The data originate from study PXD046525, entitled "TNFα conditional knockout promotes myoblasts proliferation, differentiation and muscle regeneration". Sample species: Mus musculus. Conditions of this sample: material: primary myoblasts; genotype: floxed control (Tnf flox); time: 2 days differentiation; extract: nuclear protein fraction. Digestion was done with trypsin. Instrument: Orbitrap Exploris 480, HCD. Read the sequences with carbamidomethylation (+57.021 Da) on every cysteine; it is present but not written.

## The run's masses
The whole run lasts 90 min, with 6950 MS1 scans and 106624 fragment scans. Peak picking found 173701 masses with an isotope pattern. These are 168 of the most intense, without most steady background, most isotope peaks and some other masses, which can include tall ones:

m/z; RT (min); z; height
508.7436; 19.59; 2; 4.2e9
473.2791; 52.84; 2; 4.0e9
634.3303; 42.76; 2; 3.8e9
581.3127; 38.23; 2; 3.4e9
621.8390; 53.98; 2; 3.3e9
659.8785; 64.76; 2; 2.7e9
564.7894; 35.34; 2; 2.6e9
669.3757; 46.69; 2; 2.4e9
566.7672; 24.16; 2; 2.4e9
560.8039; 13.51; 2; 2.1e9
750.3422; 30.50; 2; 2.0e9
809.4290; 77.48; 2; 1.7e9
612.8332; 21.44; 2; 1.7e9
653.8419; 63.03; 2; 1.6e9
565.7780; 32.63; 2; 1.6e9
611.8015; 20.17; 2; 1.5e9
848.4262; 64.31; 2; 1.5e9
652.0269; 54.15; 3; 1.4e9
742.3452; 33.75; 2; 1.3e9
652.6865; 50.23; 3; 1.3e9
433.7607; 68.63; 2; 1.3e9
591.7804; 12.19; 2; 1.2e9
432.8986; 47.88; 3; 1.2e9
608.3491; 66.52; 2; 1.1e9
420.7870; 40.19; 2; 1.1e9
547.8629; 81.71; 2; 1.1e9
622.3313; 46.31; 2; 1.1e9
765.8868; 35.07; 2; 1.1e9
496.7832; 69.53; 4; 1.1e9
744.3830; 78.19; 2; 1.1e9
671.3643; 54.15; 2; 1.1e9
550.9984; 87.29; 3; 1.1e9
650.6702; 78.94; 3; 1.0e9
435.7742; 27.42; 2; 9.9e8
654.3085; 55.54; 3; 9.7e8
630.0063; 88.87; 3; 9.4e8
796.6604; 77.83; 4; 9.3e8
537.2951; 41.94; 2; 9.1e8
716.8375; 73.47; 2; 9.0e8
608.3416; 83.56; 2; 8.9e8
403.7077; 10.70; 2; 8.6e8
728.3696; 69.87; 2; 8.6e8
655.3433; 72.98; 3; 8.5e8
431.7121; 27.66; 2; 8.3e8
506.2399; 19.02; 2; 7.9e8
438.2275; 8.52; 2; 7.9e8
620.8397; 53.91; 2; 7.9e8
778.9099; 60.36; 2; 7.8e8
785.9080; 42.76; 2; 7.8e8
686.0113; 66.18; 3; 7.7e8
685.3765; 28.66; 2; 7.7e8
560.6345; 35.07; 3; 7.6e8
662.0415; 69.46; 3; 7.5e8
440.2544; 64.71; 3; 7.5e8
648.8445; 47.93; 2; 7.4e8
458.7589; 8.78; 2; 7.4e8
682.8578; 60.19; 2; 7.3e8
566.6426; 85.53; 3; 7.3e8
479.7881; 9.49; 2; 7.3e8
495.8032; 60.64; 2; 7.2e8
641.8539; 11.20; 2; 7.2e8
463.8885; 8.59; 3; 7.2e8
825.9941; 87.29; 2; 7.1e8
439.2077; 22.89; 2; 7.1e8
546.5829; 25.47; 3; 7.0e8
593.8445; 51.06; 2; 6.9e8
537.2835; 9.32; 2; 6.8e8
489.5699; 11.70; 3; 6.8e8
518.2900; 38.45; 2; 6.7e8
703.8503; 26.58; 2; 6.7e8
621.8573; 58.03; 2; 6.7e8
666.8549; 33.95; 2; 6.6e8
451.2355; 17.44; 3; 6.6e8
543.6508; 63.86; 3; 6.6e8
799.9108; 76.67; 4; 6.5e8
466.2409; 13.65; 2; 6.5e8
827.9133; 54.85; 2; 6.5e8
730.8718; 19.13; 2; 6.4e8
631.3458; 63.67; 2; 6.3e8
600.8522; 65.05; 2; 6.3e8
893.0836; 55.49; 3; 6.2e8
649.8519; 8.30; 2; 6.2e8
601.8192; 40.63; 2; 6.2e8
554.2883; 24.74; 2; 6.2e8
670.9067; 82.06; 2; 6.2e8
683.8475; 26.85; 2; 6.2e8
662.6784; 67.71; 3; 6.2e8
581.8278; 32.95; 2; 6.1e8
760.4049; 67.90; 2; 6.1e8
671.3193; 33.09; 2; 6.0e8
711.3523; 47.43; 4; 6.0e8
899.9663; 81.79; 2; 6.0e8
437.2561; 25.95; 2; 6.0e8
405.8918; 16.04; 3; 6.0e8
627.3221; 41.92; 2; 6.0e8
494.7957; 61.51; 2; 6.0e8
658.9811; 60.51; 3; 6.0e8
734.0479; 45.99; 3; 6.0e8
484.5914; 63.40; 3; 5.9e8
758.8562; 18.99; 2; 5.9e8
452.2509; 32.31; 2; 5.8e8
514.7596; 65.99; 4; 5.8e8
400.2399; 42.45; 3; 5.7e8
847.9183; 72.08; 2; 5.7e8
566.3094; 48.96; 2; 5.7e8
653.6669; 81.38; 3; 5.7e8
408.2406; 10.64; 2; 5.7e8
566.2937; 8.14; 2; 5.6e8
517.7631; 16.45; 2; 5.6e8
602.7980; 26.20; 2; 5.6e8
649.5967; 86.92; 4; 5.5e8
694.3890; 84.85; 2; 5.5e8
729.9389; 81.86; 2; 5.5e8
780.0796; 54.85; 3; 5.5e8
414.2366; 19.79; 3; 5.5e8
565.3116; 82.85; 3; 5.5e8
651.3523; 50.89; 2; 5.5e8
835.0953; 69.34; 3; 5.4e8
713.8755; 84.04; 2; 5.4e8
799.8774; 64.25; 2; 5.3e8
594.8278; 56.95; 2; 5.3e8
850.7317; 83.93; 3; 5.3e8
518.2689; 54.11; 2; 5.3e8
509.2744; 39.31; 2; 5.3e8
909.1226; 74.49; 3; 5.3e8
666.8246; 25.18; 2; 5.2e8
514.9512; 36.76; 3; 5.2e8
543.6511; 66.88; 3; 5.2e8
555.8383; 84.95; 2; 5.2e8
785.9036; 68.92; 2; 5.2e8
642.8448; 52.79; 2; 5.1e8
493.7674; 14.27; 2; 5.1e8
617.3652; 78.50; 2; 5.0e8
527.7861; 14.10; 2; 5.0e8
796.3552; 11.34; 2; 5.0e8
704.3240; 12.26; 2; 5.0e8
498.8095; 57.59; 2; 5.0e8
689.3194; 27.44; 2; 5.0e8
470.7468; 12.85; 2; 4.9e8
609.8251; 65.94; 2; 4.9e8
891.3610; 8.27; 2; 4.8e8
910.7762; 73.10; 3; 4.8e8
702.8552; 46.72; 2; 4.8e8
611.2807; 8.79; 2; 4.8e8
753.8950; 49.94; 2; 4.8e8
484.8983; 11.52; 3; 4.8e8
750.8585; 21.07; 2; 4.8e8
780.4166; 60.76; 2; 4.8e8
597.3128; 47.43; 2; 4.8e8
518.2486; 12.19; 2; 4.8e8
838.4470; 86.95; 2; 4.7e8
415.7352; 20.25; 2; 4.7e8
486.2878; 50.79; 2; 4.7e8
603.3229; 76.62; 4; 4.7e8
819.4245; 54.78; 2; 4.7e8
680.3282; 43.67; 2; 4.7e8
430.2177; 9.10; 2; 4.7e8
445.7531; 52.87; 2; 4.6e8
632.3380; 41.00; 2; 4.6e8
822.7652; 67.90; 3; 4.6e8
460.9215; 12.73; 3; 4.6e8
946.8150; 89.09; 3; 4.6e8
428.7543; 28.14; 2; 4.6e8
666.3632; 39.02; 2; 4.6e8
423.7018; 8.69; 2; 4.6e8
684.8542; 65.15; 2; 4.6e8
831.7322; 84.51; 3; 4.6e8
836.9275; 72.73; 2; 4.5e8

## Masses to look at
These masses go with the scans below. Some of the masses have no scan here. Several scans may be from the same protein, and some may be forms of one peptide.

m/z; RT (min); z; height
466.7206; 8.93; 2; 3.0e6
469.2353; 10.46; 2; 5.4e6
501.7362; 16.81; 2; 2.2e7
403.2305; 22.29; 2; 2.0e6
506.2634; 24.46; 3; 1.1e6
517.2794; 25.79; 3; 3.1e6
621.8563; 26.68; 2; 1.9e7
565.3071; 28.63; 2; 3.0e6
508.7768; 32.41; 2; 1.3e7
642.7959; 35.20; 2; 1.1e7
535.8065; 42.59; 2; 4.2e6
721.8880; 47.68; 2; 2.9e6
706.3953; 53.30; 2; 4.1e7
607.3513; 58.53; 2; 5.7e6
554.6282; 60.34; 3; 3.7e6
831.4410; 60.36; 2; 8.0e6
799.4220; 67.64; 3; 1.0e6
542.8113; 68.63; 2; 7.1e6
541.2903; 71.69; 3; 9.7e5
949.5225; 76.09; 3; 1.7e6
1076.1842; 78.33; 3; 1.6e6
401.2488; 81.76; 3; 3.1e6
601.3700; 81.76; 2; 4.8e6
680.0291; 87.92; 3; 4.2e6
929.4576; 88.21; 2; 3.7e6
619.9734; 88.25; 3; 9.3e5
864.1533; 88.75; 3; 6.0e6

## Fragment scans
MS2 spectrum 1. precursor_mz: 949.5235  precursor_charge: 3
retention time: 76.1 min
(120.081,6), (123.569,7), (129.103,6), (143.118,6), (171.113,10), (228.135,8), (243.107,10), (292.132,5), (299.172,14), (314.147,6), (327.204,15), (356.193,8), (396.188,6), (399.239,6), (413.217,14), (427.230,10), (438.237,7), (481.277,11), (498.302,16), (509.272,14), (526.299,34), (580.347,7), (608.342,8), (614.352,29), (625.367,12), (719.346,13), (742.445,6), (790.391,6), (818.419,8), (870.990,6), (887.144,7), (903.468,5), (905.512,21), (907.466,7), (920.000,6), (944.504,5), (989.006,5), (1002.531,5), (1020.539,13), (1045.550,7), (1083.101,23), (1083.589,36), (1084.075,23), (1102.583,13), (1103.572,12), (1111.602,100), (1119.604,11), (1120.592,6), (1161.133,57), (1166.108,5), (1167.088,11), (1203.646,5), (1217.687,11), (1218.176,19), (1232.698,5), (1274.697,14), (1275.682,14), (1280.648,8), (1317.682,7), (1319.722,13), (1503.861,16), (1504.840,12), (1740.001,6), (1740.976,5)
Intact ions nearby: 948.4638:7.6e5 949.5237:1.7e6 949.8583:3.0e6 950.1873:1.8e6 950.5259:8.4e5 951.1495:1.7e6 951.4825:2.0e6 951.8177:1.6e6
Assignments:
y20 2+: 1111.602
y21 2+: 1161.133
b5: 526.299
y5: 614.352
y19 2+: 1083.101
y7: 905.512
y13: 1503.861
a5: 498.302
int(NLV): 327.204
y23 2+: 1274.697
b3: 299.172
b5-NH3: 509.272
b4: 413.217
y8: 1020.539
y11: 1319.722
y9-NH3: 1102.583
b6: 625.367
y9: 1119.604
y22 2+: 1217.687
b2: 171.113
int(AQNL): 427.230
int(QNL): 356.193
b6-NH3: 608.342
int(NL): 228.135
int(AQN): 314.147
y1-H2O: 129.103
a2: 143.118
y6: 742.445
y15: 1740.001
b4-NH3: 396.188
y8-H2O: 1002.531
y10: 1232.698
Possible identities: {"VAQNLVGPDNVHVALSLVDYKPELQK": "99%"}
From: Structural maintenance of chromosomes protein 2 (Smc2, Q8CG48)

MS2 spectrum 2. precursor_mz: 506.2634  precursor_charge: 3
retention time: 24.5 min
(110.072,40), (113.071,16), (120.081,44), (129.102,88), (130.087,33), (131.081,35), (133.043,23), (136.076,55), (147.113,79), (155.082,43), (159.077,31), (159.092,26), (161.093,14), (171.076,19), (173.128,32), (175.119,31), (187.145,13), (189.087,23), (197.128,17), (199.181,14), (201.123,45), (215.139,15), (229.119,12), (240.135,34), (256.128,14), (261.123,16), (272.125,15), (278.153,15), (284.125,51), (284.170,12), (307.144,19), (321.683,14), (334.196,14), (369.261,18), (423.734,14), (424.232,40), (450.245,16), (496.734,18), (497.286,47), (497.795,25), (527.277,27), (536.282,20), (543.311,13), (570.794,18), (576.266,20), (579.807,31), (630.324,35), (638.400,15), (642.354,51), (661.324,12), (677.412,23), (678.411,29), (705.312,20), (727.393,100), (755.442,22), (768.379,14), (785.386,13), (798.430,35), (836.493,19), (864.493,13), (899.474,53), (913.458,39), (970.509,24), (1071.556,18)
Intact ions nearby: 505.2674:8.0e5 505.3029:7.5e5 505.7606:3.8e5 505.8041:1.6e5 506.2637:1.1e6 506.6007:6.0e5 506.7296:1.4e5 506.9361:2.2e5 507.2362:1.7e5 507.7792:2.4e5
Assignments:
y1-H2O: 129.102
y1: 147.113
y7: 899.474
imm(H): 110.072
a2: 131.081
y11 2+: 630.324
y6: 798.430
b3-H2O: 240.135
y1-NH3: 130.087
y10 2+: 579.807
b2: 159.077
y9-H2O 2+: 527.277
y8: 970.509
imm(C(cam)): 133.043
y9 2+: 536.282
y9: 1071.556
y10-H2O 2+: 570.794
y7 2+: 450.245
y5: 638.400
y2: 284.170
Possible identities: {"GTVTSTATCIQLHK": "99%"}
From: Disco-interacting protein 2 homolog A (Dip2a, Q8BWT5)

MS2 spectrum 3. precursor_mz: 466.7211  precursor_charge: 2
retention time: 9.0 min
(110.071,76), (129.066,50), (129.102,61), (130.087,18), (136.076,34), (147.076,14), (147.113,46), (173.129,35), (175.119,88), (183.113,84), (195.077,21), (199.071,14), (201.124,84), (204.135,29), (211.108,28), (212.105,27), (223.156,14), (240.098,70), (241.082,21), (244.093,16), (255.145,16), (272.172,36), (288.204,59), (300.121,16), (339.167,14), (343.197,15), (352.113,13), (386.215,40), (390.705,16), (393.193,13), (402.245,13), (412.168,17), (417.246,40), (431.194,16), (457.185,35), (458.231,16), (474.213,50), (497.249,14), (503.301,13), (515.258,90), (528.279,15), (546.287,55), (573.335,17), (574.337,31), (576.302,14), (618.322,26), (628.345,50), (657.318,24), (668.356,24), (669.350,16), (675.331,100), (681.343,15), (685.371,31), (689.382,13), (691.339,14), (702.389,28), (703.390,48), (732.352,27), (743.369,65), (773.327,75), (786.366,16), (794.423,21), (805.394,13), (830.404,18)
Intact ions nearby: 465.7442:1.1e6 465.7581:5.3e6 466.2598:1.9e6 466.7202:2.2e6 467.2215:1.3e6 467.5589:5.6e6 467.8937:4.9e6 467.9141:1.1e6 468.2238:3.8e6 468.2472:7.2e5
Assignments:
y5: 675.331
y1: 175.119
b2-H2O: 240.098
y2: 288.204
y4: 546.287
y3: 417.246
y5-H2O: 657.318
b2-NH3: 241.082
y6-NH3: 786.366
y4-H2O: 528.279
y6-H2O 2+: 393.193
Possible identities: {"EQEEELR": "95%"}
From: Hepatoma-derived growth factor-related protein 2 (Hdgfl2, Q3UMU9)
Probably co-isolated: KGCQPSDIENPR/3 at m/z 467.56, with y2 272.172, y3 386.215, b4 474.213, y4 515.258, y5 628.345, y6 743.369, b7 773.327, y7 830.404

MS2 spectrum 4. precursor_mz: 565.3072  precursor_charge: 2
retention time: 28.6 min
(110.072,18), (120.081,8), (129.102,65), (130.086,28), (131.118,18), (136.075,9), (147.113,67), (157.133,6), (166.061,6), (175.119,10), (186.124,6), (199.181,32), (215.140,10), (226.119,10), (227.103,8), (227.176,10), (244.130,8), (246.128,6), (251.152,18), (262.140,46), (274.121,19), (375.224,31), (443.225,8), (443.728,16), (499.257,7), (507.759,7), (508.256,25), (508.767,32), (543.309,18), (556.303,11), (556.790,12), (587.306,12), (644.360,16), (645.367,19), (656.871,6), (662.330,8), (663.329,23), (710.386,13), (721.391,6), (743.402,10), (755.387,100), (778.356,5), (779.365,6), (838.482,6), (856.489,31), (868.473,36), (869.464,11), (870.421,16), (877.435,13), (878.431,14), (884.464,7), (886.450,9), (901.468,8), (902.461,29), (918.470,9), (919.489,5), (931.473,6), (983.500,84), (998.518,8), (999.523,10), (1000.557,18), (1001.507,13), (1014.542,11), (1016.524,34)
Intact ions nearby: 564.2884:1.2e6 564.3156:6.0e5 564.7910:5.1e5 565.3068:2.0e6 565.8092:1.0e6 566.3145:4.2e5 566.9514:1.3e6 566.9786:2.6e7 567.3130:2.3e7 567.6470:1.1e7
Assignments:
b6: 755.387
b8: 983.500
y1: 147.113
y1-H2O: 129.102
y2: 262.140
b7: 868.473
y8: 1016.524
y8 2+: 508.767
y3: 375.224
y7: 856.489
y1-NH3: 130.086
b2: 274.121
b4: 543.309
precursor-NH3 2+: 556.790
y5: 587.306
precursor-H2O 2+: 556.303
y6: 743.402
y2-H2O: 244.130
y8-H2O: 998.518
y7-H2O: 838.482
a2: 246.128
Possible identities: {"LCLRPDIDK": "99%"}
From: 1-phosphatidylinositol 4,5-bisphosphate phosphodiesterase beta-3 (Plcb3, P51432)

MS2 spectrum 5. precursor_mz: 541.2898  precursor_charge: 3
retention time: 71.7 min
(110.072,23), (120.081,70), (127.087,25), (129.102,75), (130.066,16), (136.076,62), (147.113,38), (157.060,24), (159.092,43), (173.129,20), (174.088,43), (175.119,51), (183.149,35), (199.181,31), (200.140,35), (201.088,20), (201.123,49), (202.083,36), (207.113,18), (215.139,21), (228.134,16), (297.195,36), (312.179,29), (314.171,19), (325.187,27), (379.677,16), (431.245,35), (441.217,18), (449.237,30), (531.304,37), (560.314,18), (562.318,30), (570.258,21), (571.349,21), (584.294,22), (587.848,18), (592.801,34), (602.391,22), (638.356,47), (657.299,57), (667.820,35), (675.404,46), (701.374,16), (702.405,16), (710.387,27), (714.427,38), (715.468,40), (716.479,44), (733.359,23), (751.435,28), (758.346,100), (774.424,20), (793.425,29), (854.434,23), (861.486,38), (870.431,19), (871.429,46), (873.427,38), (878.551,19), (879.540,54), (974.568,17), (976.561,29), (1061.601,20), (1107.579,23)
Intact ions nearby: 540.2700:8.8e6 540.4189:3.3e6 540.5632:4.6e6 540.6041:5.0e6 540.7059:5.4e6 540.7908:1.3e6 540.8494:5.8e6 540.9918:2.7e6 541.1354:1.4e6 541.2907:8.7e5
Assignments:
y6: 758.346
y5: 657.299
y1: 175.119
b7: 638.356
y7: 871.429
a4: 297.195
y10 2+: 592.801
b8: 751.435
b4: 325.187
imm(H): 110.072
y10-NH3 2+: 584.294
y4: 570.258
int(IAE): 314.171
y3: 441.217
y6 2+: 379.677
Possible identities: {"ALS[Dehydrated]AIAELLTSEHER": "80%"}
From: Catenin delta-1 (Ctnnd1, P30999), if the peptide is right

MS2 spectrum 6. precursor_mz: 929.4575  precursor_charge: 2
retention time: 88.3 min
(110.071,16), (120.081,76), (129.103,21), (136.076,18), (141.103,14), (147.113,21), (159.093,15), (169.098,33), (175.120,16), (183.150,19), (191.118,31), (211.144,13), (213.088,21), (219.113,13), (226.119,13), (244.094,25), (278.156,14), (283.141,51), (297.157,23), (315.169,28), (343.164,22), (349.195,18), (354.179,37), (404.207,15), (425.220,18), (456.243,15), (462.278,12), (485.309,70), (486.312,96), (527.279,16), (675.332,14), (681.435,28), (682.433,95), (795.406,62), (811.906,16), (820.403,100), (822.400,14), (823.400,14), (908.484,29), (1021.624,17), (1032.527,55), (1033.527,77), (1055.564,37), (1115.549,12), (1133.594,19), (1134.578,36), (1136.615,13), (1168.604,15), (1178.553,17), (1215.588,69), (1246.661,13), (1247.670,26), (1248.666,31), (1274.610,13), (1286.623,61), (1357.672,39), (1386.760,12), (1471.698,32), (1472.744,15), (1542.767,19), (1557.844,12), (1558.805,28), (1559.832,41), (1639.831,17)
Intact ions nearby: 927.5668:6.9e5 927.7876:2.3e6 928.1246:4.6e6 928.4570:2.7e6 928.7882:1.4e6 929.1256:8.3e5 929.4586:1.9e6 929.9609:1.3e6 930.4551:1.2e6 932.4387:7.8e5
Assignments:
y15 2+: 820.403
imm(F): 120.081
y10: 1215.588
y7: 795.406
y11: 1286.623
int(PAN): 283.141
y12: 1357.672
y9: 1055.564
int(PANA): 354.179
y13: 1471.698
a2: 191.118
y8: 908.484
y1: 147.113
y1-H2O: 129.103
y14: 1542.767
y3: 349.195
y2: 278.156
b2: 219.113
y4: 462.278
Possible identities: {"AFPANAACFLGFEIAMK": "99%"}
From: Mitochondrial carnitine/acylcarnitine carrier protein (Slc25a20, Q9Z2Z6)

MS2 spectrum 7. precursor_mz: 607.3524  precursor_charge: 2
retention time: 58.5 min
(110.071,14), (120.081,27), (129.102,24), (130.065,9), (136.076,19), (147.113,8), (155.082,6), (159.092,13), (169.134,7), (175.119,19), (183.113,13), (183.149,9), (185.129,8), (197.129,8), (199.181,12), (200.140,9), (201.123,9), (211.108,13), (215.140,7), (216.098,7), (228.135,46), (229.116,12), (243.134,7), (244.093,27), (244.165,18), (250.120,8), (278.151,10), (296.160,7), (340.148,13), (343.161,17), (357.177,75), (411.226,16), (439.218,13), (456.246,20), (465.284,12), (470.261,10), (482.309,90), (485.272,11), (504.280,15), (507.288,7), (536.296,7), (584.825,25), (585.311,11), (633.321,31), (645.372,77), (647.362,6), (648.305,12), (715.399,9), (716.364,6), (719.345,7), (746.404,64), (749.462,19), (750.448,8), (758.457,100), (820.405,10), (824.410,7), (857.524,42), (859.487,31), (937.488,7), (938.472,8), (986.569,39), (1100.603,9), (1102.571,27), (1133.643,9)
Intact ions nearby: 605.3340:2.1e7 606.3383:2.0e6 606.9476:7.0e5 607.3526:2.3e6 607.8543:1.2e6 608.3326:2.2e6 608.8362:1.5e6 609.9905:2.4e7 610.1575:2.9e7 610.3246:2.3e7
Assignments:
y6: 758.457
y4: 482.309
y5: 645.372
b3: 357.177
b2: 228.135
y7: 857.524
y8: 986.569
int(NE): 244.093
b4: 456.246
y1: 175.119
imm(Y): 136.076
int(NEV): 343.161
b2-NH3: 211.108
b4-NH3: 439.218
b3-NH3: 340.148
y4-NH3: 465.284
int(EV): 229.116
y8-NH3 2+: 485.272
int(EV-CO): 201.123
a2: 200.140
y9: 1100.603
int(NE-CO): 216.098
Possible identities: {"LNEVLYPPLR": "99%"}
From: 1-phosphatidylinositol 4,5-bisphosphate phosphodiesterase beta-3 (Plcb3, P51432)

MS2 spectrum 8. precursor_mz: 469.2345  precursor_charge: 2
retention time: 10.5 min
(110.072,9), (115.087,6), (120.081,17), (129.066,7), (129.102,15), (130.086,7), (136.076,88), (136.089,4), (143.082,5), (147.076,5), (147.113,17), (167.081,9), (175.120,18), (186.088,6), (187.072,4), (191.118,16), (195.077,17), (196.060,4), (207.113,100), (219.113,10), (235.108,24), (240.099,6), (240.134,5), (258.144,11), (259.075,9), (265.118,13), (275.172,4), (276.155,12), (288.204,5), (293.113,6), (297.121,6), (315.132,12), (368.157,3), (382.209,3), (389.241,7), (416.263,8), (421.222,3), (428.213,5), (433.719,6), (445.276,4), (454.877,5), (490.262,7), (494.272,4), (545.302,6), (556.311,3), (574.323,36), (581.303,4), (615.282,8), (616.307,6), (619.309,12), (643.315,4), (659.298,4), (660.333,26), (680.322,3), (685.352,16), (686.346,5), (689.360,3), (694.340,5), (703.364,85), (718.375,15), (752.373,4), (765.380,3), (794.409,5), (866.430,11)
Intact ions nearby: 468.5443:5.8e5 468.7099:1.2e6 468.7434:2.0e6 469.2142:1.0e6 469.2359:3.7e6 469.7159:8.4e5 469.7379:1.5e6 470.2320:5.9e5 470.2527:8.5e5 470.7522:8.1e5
Assignments:
a2: 207.113
imm(Y): 136.076
y6: 703.364
y5: 574.323
b2: 235.108
y1: 147.113
y6-H2O: 685.352
y1-H2O: 129.102
int(YE-CO): 265.118
y2: 276.155
int(EGQ): 315.132
y7: 866.430
y2-H2O: 258.144
y3: 389.241
y1-NH3: 130.086
int(EGQ-H2O): 297.121
int(YE): 293.113
int(GQ): 186.088
y7 2+: 433.719
y6-NH3: 686.346
int(EGQI): 428.213
int(EG): 187.072
y5-H2O: 556.311
Possible identities: {"AYEGQIEK": "99%"}
From: Structural maintenance of chromosomes protein 2 (Smc2, Q8CG48)

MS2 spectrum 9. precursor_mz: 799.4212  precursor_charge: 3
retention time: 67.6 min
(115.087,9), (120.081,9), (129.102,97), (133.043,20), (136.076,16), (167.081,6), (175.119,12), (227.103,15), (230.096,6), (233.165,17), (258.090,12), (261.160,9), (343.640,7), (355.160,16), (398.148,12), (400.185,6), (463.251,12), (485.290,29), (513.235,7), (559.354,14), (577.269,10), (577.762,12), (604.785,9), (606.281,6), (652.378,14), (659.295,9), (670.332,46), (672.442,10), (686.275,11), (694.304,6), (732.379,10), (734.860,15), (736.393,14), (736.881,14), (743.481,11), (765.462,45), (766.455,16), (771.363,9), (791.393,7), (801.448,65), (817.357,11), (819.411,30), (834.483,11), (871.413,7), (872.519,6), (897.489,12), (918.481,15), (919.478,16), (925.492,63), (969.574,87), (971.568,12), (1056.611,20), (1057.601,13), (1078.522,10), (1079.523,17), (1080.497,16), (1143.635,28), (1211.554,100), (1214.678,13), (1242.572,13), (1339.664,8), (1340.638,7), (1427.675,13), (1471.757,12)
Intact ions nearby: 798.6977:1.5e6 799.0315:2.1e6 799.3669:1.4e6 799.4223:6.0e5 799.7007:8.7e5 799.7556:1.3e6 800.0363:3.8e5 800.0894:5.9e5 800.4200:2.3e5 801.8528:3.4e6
Assignments:
y9: 969.574
b8: 925.492
b7: 765.462
y9 2+: 485.290
y11: 1143.635
y10: 1056.611
imm(C(cam)): 133.043
b6: 652.378
y5: 559.354
y12: 1214.678
b13: 1427.675
y1: 175.119
b8 2+: 463.251
y14: 1471.757
y7: 743.481
y6: 672.442
b12: 1340.638
y8: 872.519
Possible identities: {"GLRPEVICPCASSPEALTVAIR": "99%"}
From: Disco-interacting protein 2 homolog A (Dip2a, Q8BWT5)

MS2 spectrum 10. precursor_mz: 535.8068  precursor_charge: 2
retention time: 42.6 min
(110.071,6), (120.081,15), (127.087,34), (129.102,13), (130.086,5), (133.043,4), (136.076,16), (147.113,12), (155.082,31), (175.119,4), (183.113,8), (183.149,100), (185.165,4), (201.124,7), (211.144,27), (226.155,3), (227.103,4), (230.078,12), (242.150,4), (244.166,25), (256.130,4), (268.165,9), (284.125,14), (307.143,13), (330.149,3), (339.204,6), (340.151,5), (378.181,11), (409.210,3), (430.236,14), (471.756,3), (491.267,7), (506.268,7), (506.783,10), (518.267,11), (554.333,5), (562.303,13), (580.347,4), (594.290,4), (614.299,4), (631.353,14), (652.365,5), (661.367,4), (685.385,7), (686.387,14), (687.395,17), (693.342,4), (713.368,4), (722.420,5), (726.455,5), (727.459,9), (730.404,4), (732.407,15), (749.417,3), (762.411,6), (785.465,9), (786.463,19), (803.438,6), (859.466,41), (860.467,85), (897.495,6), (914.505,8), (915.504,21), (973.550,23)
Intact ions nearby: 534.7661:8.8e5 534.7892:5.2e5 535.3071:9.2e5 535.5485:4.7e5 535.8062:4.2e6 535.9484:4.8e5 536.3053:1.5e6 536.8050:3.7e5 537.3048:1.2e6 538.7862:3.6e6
Assignments:
a2: 183.149
y9: 860.467
b2: 211.144
y10: 973.550
y7: 732.407
y5: 562.303
y2: 307.143
y1-H2O: 129.102
y1: 147.113
y3: 378.181
b3: 268.165
y4: 491.267
y8: 803.438
b4: 339.204
y1-NH3: 130.086
b7: 580.347
imm(C(cam)): 133.043
int(LGA): 242.150
Possible identities: {"PLGAGIALACK": "99%"}
From: Pyruvate dehydrogenase E1 component subunit alpha, somatic form, mitochondrial (Pdha1, P35486)

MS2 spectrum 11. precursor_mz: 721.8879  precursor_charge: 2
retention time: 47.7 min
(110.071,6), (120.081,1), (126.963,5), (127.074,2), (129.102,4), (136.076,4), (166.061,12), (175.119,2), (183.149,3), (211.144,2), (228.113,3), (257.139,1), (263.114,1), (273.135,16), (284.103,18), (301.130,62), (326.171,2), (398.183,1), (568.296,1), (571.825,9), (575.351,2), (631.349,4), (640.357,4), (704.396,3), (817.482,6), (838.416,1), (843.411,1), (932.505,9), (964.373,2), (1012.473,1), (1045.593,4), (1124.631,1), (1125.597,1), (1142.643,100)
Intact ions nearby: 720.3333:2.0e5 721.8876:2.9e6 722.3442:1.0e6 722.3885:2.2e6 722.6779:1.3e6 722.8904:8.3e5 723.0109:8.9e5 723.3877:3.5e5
Assignments:
y10: 1142.643
b2: 301.130
a2: 273.135
y8: 932.505
y10 2+: 571.825
imm(H): 110.071
y7: 817.482
y11 2+: 640.357
y11-H2O 2+: 631.349
y9: 1045.593
imm(Y): 136.076
int(PI-CO): 183.149
y6: 704.396
y5: 575.351
y1: 175.119
int(PI): 211.144
int(PID): 326.171
b3: 398.183
int(PIDIE): 568.296
y10-H2O: 1124.631
Possible identities: {"YHPIDIETSVIR": "99%"}
From: Disco-interacting protein 2 homolog A (Dip2a, Q8BWT5)

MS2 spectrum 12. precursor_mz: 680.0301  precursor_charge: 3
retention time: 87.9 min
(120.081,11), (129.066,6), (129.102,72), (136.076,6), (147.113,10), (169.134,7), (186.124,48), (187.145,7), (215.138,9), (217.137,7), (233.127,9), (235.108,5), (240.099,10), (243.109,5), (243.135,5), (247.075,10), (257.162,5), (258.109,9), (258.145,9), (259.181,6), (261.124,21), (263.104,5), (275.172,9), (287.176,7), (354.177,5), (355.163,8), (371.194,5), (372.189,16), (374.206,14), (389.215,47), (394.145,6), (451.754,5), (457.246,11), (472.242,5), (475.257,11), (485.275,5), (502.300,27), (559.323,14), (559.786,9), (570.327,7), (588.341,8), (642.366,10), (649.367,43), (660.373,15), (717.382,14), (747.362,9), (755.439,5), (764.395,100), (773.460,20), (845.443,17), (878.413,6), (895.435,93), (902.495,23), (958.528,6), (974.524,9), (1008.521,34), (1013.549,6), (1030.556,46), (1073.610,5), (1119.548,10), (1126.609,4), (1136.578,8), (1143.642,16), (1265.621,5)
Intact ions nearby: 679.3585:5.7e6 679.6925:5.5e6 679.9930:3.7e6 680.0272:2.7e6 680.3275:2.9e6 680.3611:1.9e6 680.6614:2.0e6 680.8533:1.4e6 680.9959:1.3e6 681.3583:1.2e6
Assignments:
y6: 764.395
y7: 895.435
y1-H2O: 129.102
b2: 186.124
y3: 389.215
b9: 1030.556
y5: 649.367
y8: 1008.521
y4: 502.300
b8: 902.495
int(PY): 261.124
b7: 773.460
b10: 1143.642
y3-NH3: 372.189
b6: 660.373
int(PYL): 374.206
b5: 559.323
int(PYLTLE): 717.382
int(PYLT): 475.257
imm(F): 120.081
int(MD): 247.075
b6-H2O: 642.366
int(EQ-H2O): 240.099
y9-NH3: 1119.548
y1: 147.113
int(PY-CO): 233.127
int(LT): 215.138
int(EQ): 258.109
y2: 275.172
y6-NH3: 747.362
y2-NH3: 258.145
y9-H2O 2+: 559.786
y9: 1136.578
int(PYLTL): 588.341
int(LT-CO): 187.145
y7-NH3: 878.413
imm(Y): 136.076
int(MDF): 394.145
int(DF-CO): 235.108
int(LEQ): 371.194
int(NQ): 243.109
b7-H2O: 755.439
y10: 1265.621
int(TLEQ): 472.242
int(DF): 263.104
b8 2+: 451.754
y2-H2O: 257.162
y4-NH3: 485.275
int(LE): 243.135
b10-NH3: 1126.609
Possible identities: {"GKPYLTLEQLMDFINQK": "99%"}
From: 1-phosphatidylinositol 4,5-bisphosphate phosphodiesterase beta-3 (Plcb3, P51432)

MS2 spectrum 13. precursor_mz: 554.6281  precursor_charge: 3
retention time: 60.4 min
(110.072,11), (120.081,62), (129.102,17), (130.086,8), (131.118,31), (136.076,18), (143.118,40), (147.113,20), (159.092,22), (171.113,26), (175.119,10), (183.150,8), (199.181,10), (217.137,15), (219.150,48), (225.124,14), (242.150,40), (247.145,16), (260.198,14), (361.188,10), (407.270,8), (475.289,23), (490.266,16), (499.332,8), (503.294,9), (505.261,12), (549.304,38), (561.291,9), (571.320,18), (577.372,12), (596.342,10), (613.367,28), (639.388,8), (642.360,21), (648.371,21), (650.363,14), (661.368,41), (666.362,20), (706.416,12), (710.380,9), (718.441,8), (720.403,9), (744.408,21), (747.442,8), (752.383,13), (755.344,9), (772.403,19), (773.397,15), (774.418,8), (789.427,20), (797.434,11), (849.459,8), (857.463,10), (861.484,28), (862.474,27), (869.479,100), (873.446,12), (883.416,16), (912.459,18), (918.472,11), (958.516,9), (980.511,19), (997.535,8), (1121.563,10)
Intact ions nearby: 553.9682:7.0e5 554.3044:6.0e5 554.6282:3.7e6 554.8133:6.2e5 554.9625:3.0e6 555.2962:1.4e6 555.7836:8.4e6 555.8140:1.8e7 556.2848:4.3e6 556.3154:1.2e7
Assignments:
y5: 661.368
b6: 613.367
y4: 475.289
imm(W): 159.092
b7: 744.408
y6: 789.427
y1: 147.113
y6-NH3: 772.403
y1-H2O: 129.102
y2: 260.198
b8: 873.446
y7: 918.472
b6-NH3: 596.342
y1-NH3: 130.086
Possible identities: {"KGISLNMEQWSQLK": "99%"}
From: Activated RNA polymerase II transcriptional coactivator p15 (Sub1, P11031)
Probably co-isolated: FVNVVPTFGK/2 at m/z 554.31, with b2 247.145, b3 361.188, y5 549.304, y6 648.371, y7 747.442, y8 861.484

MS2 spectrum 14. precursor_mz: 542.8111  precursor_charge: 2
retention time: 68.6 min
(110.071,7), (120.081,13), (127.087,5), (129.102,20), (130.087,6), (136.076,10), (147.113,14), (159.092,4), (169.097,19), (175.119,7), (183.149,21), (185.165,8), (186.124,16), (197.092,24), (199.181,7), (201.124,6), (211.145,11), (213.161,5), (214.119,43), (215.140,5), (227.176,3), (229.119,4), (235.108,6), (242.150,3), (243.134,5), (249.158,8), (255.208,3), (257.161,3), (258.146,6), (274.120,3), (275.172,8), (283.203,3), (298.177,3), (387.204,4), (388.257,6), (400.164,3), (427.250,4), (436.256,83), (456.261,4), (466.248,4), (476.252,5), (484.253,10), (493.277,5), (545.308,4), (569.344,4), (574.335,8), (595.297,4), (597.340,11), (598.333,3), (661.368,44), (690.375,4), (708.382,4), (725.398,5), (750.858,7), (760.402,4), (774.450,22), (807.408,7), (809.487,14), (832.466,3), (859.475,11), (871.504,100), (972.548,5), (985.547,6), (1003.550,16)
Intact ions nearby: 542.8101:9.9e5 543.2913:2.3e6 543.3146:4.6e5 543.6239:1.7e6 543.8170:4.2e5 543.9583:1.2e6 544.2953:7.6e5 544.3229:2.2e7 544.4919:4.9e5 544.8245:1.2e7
Assignments:
y7: 871.504
y7 2+: 436.256
y5: 661.368
b2: 214.119
b2-NH3: 197.092
y6: 774.450
int(PL-CO): 183.149
y1-H2O: 129.102
a2: 186.124
y1: 147.113
int(PLSWI): 597.340
int(PL): 211.145
int(PLSW): 484.253
y4: 574.335
y2: 275.172
int(LS): 201.124
y3: 388.257
y2-NH3: 258.146
y8: 985.547
y1-NH3: 130.087
int(PLSWIQ): 725.398
y8 2+: 493.277
y7-H2O 2+: 427.250
int(LSW): 387.204
imm(W): 159.092
int(SW): 274.120
int(IQ): 242.150
y2-H2O: 257.161
int(PLS): 298.177
Possible identities: {"VNPLSWIQK": "99%"}
From: Disco-interacting protein 2 homolog A (Dip2a, Q8BWT5)

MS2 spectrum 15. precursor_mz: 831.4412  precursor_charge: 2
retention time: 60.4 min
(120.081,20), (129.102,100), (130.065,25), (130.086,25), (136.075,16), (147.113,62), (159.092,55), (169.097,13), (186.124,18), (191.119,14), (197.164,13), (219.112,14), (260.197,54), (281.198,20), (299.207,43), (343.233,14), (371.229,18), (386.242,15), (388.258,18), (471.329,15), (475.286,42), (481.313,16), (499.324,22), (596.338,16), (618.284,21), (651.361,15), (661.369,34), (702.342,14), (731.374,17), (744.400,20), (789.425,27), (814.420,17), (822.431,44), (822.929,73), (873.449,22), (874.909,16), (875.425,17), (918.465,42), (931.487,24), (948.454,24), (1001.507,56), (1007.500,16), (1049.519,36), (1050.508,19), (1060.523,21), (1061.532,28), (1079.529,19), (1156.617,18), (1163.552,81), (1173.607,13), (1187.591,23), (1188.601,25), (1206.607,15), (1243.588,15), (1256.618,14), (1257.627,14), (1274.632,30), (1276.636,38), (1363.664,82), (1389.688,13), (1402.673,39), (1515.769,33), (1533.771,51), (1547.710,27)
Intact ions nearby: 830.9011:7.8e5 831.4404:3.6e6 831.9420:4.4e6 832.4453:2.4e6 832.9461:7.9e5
Same neutral mass as scan 13, in a different charge state and at about the same time. Recurring here: scan 13's b7, b8, y1, y2, y4, y5, y6 and y7.
Assignments:
y1-H2O: 129.102
y11: 1363.664
y9: 1163.552
precursor-NH3 2+: 822.929
y1: 147.113
b9: 1001.507
imm(W): 159.092
y2: 260.197
y13: 1533.771
precursor-H2O 2+: 822.431
b3: 299.207
y4: 475.286
y7: 918.465
b12: 1402.673
y10: 1276.636
y8: 1049.519
y5: 661.369
b13: 1515.769
b11: 1274.632
y6: 789.425
b10 isotope: 1188.601
y1-NH3: 130.086
b10: 1187.591
b5: 499.324
b8: 873.449
b3-H2O: 281.198
b7: 744.400
b2: 186.124
y3-NH3: 371.229
y3: 388.258
b5-H2O: 481.313
b6-NH3: 596.338
a5: 471.329
b4: 386.242
b11-H2O isotope: 1257.627
b11-H2O: 1256.618
b2-NH3: 169.097
Possible identities: {"KGISLNMEQWSQLK": "99%"}
From: Activated RNA polymerase II transcriptional coactivator p15 (Sub1, P11031)

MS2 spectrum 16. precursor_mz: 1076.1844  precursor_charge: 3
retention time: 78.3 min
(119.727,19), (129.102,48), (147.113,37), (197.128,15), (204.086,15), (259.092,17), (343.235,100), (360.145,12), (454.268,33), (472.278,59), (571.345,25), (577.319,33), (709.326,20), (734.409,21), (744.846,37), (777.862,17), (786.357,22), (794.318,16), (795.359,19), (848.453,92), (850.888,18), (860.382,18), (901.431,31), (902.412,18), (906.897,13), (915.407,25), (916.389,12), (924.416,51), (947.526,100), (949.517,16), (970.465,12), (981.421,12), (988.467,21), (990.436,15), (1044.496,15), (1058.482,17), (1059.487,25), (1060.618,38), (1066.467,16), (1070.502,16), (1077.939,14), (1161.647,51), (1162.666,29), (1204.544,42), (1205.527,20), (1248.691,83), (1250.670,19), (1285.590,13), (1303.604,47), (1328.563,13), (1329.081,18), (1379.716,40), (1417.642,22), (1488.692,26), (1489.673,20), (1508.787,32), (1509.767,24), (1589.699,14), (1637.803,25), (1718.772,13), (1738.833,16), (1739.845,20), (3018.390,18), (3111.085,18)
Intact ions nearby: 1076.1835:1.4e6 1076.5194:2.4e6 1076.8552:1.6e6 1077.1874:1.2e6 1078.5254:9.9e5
Assignments:
y8: 947.526
y3: 343.235
y7: 848.453
y11: 1248.691
y4: 472.278
b18 2+: 924.416
y10: 1161.647
y1-H2O: 129.102
b13: 1303.604
b12: 1204.544
y12: 1379.716
y9: 1060.618
b15 2+: 744.846
y1: 147.113
y4-H2O: 454.268
y13: 1508.787
b9: 901.431
b15: 1488.692
y5: 571.345
y14: 1637.803
b18-H2O 2+: 915.407
b14: 1417.642
b16-H2O 2+: 786.357
b10: 988.467
y6: 734.409
y15 isotope: 1739.845
b14 2+: 709.326
b16 2+: 795.359
b17-H2O 2+: 850.888
int(EE): 259.092
b11-NH3: 1058.482
precursor-NH3 3+: 1070.502
y15: 1738.833
int(PV): 197.128
b16: 1589.699
b13-H2O: 1285.590
b17: 1718.772
b10-H2O: 970.465
b19-NH3 2+: 981.421
Possible identities: {"KPTTDEGTASSEVNATEEMSTLVNYVEPVK": "99%"}
From: 1-phosphatidylinositol 4,5-bisphosphate phosphodiesterase beta-3 (Plcb3, P51432)

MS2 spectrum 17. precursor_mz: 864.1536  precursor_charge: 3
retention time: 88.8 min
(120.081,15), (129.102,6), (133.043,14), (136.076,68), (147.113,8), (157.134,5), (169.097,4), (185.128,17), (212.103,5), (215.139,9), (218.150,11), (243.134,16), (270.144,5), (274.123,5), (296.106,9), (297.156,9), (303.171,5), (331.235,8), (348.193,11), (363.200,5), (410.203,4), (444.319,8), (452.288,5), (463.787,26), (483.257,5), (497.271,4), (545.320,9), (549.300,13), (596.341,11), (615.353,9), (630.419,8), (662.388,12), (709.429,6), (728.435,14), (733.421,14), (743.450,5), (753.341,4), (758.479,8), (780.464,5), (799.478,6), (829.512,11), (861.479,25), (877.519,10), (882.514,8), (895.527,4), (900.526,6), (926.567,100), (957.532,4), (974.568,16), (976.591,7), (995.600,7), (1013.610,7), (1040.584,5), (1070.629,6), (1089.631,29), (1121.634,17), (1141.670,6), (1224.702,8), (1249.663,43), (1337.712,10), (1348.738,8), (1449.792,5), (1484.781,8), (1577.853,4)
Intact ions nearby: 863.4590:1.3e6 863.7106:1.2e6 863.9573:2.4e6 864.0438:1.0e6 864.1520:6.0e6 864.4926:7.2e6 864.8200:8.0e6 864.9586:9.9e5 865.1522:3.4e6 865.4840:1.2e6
Assignments:
y9: 926.567
imm(Y): 136.076
y11: 1249.663
y10: 1089.631
y9 2+: 463.787
b2: 185.128
b7: 728.435
imm(C(cam)): 133.043
int(PAQSVI): 596.341
y2: 218.150
y8: 829.512
b3: 348.193
y10 2+: 545.320
int(TL): 215.139
int(PAQ): 297.156
b6: 615.353
y6: 630.419
b13-H2O: 1224.702
y12: 1348.738
y4: 444.319
y1: 147.113
b9-H2O: 882.514
y3: 331.235
y7: 758.479
b10: 1013.610
b10-H2O: 995.600
b9: 900.526
b12: 1141.670
b11: 1070.629
b8: 799.478
y1-H2O: 129.102
int(PLGLA): 452.288
a2: 157.134
int(PAQSV): 483.257
y13: 1449.792
y15: 1577.853
int(PA): 169.097
Possible identities: {"IAYPLGLATLGATVCYPAQSVIIAK": "99%"}
From: MICOS complex subunit Mic27 (Apool, Q78IK4)

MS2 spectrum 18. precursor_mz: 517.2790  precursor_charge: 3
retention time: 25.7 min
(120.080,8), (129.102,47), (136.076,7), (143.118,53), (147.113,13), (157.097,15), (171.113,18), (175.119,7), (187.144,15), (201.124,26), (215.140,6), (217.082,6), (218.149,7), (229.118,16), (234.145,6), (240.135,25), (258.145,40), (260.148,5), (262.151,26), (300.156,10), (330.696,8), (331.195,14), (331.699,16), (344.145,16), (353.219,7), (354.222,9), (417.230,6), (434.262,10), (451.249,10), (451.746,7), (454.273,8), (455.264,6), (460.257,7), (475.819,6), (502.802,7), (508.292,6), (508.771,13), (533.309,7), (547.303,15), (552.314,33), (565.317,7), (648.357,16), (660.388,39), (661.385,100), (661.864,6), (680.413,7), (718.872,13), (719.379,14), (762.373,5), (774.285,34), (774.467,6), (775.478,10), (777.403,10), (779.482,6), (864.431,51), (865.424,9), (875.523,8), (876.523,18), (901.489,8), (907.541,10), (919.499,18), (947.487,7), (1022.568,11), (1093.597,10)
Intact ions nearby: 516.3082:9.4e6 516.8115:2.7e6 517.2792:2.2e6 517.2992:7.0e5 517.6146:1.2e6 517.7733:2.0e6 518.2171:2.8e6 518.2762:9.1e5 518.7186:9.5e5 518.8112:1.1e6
Assignments:
y1-H2O: 129.102
y5: 552.314
a2: 201.124
b2: 229.118
b3: 344.145
y11 2+: 547.303
y14 2+ isotope: 719.379
y1: 147.113
y14 2+: 718.872
y10: 1022.568
y11: 1093.597
y9: 907.541
y9 2+: 454.273
y6: 680.413
y4: 455.264
y7: 779.482
Possible identities: {"IDDIADGAVKPPPNK": "99%"}
From: Hepatoma-derived growth factor-related protein 2 (Hdgfl2, Q3UMU9)

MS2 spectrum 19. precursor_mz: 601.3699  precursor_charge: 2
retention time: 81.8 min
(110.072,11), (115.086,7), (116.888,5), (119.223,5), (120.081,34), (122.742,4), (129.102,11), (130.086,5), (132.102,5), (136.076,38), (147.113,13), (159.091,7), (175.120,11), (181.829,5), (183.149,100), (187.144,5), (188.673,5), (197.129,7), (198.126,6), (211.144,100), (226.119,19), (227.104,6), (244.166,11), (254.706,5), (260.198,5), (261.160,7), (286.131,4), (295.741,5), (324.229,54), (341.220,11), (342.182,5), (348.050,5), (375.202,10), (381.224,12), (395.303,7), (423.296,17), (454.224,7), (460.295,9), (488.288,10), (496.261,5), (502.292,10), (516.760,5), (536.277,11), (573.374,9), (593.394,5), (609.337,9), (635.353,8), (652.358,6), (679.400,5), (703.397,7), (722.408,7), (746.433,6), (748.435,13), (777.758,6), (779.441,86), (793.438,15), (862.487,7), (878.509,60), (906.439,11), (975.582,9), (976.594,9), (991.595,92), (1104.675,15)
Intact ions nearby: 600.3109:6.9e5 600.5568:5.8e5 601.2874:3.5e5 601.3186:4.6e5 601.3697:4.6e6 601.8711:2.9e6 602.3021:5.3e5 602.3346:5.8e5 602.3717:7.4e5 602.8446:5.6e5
Assignments:
a2: 183.149
b2: 211.144
y9: 991.595
y7: 779.441
y8: 878.509
b3: 324.229
b4: 423.296
y10: 1104.675
y1: 147.113
y3: 381.224
y2: 244.166
imm(H): 110.072
y1-H2O: 129.102
y5: 609.337
a4: 395.303
b6: 593.394
y1-NH3: 130.086
Possible identities: {"PILVGLLDHPK": "99%"}
From: Catenin delta-1 (Ctnnd1, P30999)

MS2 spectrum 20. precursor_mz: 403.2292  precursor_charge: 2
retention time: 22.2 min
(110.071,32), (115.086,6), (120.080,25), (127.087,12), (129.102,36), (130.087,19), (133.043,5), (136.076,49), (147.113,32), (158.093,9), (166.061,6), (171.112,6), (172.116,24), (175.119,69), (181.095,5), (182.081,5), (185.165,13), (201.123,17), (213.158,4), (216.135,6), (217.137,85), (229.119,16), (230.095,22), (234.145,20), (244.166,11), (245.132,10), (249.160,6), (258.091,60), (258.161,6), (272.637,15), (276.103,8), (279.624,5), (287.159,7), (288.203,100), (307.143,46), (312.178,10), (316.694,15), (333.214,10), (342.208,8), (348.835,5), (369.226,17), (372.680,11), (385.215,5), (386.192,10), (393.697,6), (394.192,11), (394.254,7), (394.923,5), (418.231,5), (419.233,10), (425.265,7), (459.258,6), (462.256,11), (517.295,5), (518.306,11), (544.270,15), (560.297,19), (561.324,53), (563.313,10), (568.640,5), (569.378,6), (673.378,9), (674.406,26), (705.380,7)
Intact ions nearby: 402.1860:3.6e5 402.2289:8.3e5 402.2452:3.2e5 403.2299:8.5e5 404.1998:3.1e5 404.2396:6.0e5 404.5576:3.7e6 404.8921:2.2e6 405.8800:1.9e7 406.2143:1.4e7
Assignments:
a2: 217.137
y5: 561.324
y1-H2O: 129.102
y1: 147.113
y6: 674.406
y2: 234.145
y1-NH3: 130.087
y4: 462.256
b2: 245.132
y3: 333.214
y2-H2O: 216.135
Possible identities: {"MIVEVSK": "99%"}
From: Disco-interacting protein 2 homolog A (Dip2a, Q8BWT5)

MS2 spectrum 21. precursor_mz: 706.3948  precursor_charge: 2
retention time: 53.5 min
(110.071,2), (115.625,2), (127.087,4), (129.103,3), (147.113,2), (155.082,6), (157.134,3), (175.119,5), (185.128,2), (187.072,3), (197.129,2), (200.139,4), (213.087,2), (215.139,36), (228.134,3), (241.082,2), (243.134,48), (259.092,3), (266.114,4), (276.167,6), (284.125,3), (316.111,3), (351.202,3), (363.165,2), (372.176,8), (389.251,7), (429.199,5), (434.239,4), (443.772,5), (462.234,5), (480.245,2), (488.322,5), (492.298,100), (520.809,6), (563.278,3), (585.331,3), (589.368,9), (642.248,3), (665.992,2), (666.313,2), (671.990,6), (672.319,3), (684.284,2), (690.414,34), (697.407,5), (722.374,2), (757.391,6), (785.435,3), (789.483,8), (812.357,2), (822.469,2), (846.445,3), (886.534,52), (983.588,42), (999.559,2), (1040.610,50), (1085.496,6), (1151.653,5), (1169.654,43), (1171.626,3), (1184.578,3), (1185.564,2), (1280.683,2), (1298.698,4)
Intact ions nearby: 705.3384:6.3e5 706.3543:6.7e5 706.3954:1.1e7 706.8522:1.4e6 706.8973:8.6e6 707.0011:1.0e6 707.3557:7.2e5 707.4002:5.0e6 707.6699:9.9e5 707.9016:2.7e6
Assignments:
y9 2+: 492.298
y8: 886.534
y10: 1040.610
b2: 243.134
y11: 1169.654
y9: 983.588
a2: 215.139
y6: 690.414
y5: 589.368
b3: 372.176
y7: 789.483
y3: 389.251
y2: 276.167
int(GP): 155.082
y10 2+: 520.809
y11-H2O: 1151.653
y8 2+: 443.772
y4: 488.322
y1: 175.119
b4: 429.199
int(GP-CO): 127.087
int(EGP-H2O): 266.114
y12: 1298.698
y11 2+: 585.331
int(EGP): 284.125
int(EE): 259.092
int(EG): 187.072
int(GPPV): 351.202
b7: 722.374
int(PV): 197.129
y12-H2O: 1280.683
int(EE-H2O): 241.082
Possible identities: {"LEEGPPVTTVLTR": "99%"}
From: Pyruvate dehydrogenase E1 component subunit alpha, somatic form, mitochondrial (Pdha1, P35486)

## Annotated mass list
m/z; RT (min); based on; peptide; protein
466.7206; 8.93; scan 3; EQEEELR; Hdgfl2
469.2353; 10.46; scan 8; AYEGQIEK; Smc2
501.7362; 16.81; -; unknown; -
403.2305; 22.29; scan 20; MIVEVSK; Dip2a
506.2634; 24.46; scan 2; GTVTSTATCIQLHK; Dip2a
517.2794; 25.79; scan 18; IDDIADGAVKPPPNK; Hdgfl2
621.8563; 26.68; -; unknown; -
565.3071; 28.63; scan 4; LCLRPDIDK; Plcb3
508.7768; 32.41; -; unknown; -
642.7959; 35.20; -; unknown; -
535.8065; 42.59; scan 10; PLGAGIALACK; Pdha1
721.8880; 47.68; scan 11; YHPIDIETSVIR; Dip2a
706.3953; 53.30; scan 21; LEEGPPVTTVLTR; Pdha1
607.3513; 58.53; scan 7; LNEVLYPPLR; Plcb3
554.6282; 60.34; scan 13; KGISLNMEQWSQLK; Sub1
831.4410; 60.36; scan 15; KGISLNMEQWSQLK; Sub1
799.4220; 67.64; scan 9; GLRPEVICPCASSPEALTVAIR; Dip2a
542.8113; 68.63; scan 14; VNPLSWIQK; Dip2a
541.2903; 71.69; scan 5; ALS[Dehydrated]AIAELLTSEHER (uncertain); Ctnnd1, if the peptide is right
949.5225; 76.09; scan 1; VAQNLVGPDNVHVALSLVDYKPELQK; Smc2
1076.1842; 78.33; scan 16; KPTTDEGTASSEVNATEEMSTLVNYVEPVK; Plcb3
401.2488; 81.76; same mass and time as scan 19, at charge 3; PILVGLLDHPK; Ctnnd1
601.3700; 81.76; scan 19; PILVGLLDHPK; Ctnnd1
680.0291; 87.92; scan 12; GKPYLTLEQLMDFINQK; Plcb3
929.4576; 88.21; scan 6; AFPANAACFLGFEIAMK; Slc25a20
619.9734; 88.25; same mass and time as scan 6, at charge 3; AFPANAACFLGFEIAMK; Slc25a20
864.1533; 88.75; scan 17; IAYPLGLATLGATVCYPAQSVIIAK; Apool

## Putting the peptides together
- Scans 1 and 8: 2 peptides of Structural maintenance of chromosomes protein 2 (Smc2, Q8CG48). These scans cover residues 593-618 and 849-856 of its 1191 residues.
- Scans 2, 9, 11, 14 and 20: 5 peptides of Disco-interacting protein 2 homolog A (Dip2a, Q8BWT5). These scans cover residues 539-547, 609-630, 963-976, 1041-1047 and 1421-1432 of its 1523 residues.
- Scans 3 and 18: 2 peptides of Hepatoma-derived growth factor-related protein 2 (Hdgfl2, Q3UMU9). These scans cover residues 25-39 and 338-344 of its 669 residues.
- Scans 4, 7, 12 and 16: 4 peptides of 1-phosphatidylinositol 4,5-bisphosphate phosphodiesterase beta-3 (Plcb3, P51432). These scans cover residues 220-228, 237-253, 259-268 and 573-602 of its 1234 residues.
- Scans 10 and 21: 2 peptides of Pyruvate dehydrogenase E1 component subunit alpha, somatic form, mitochondrial (Pdha1, P35486). These scans cover residues 46-58 and 172-182 of its 390 residues.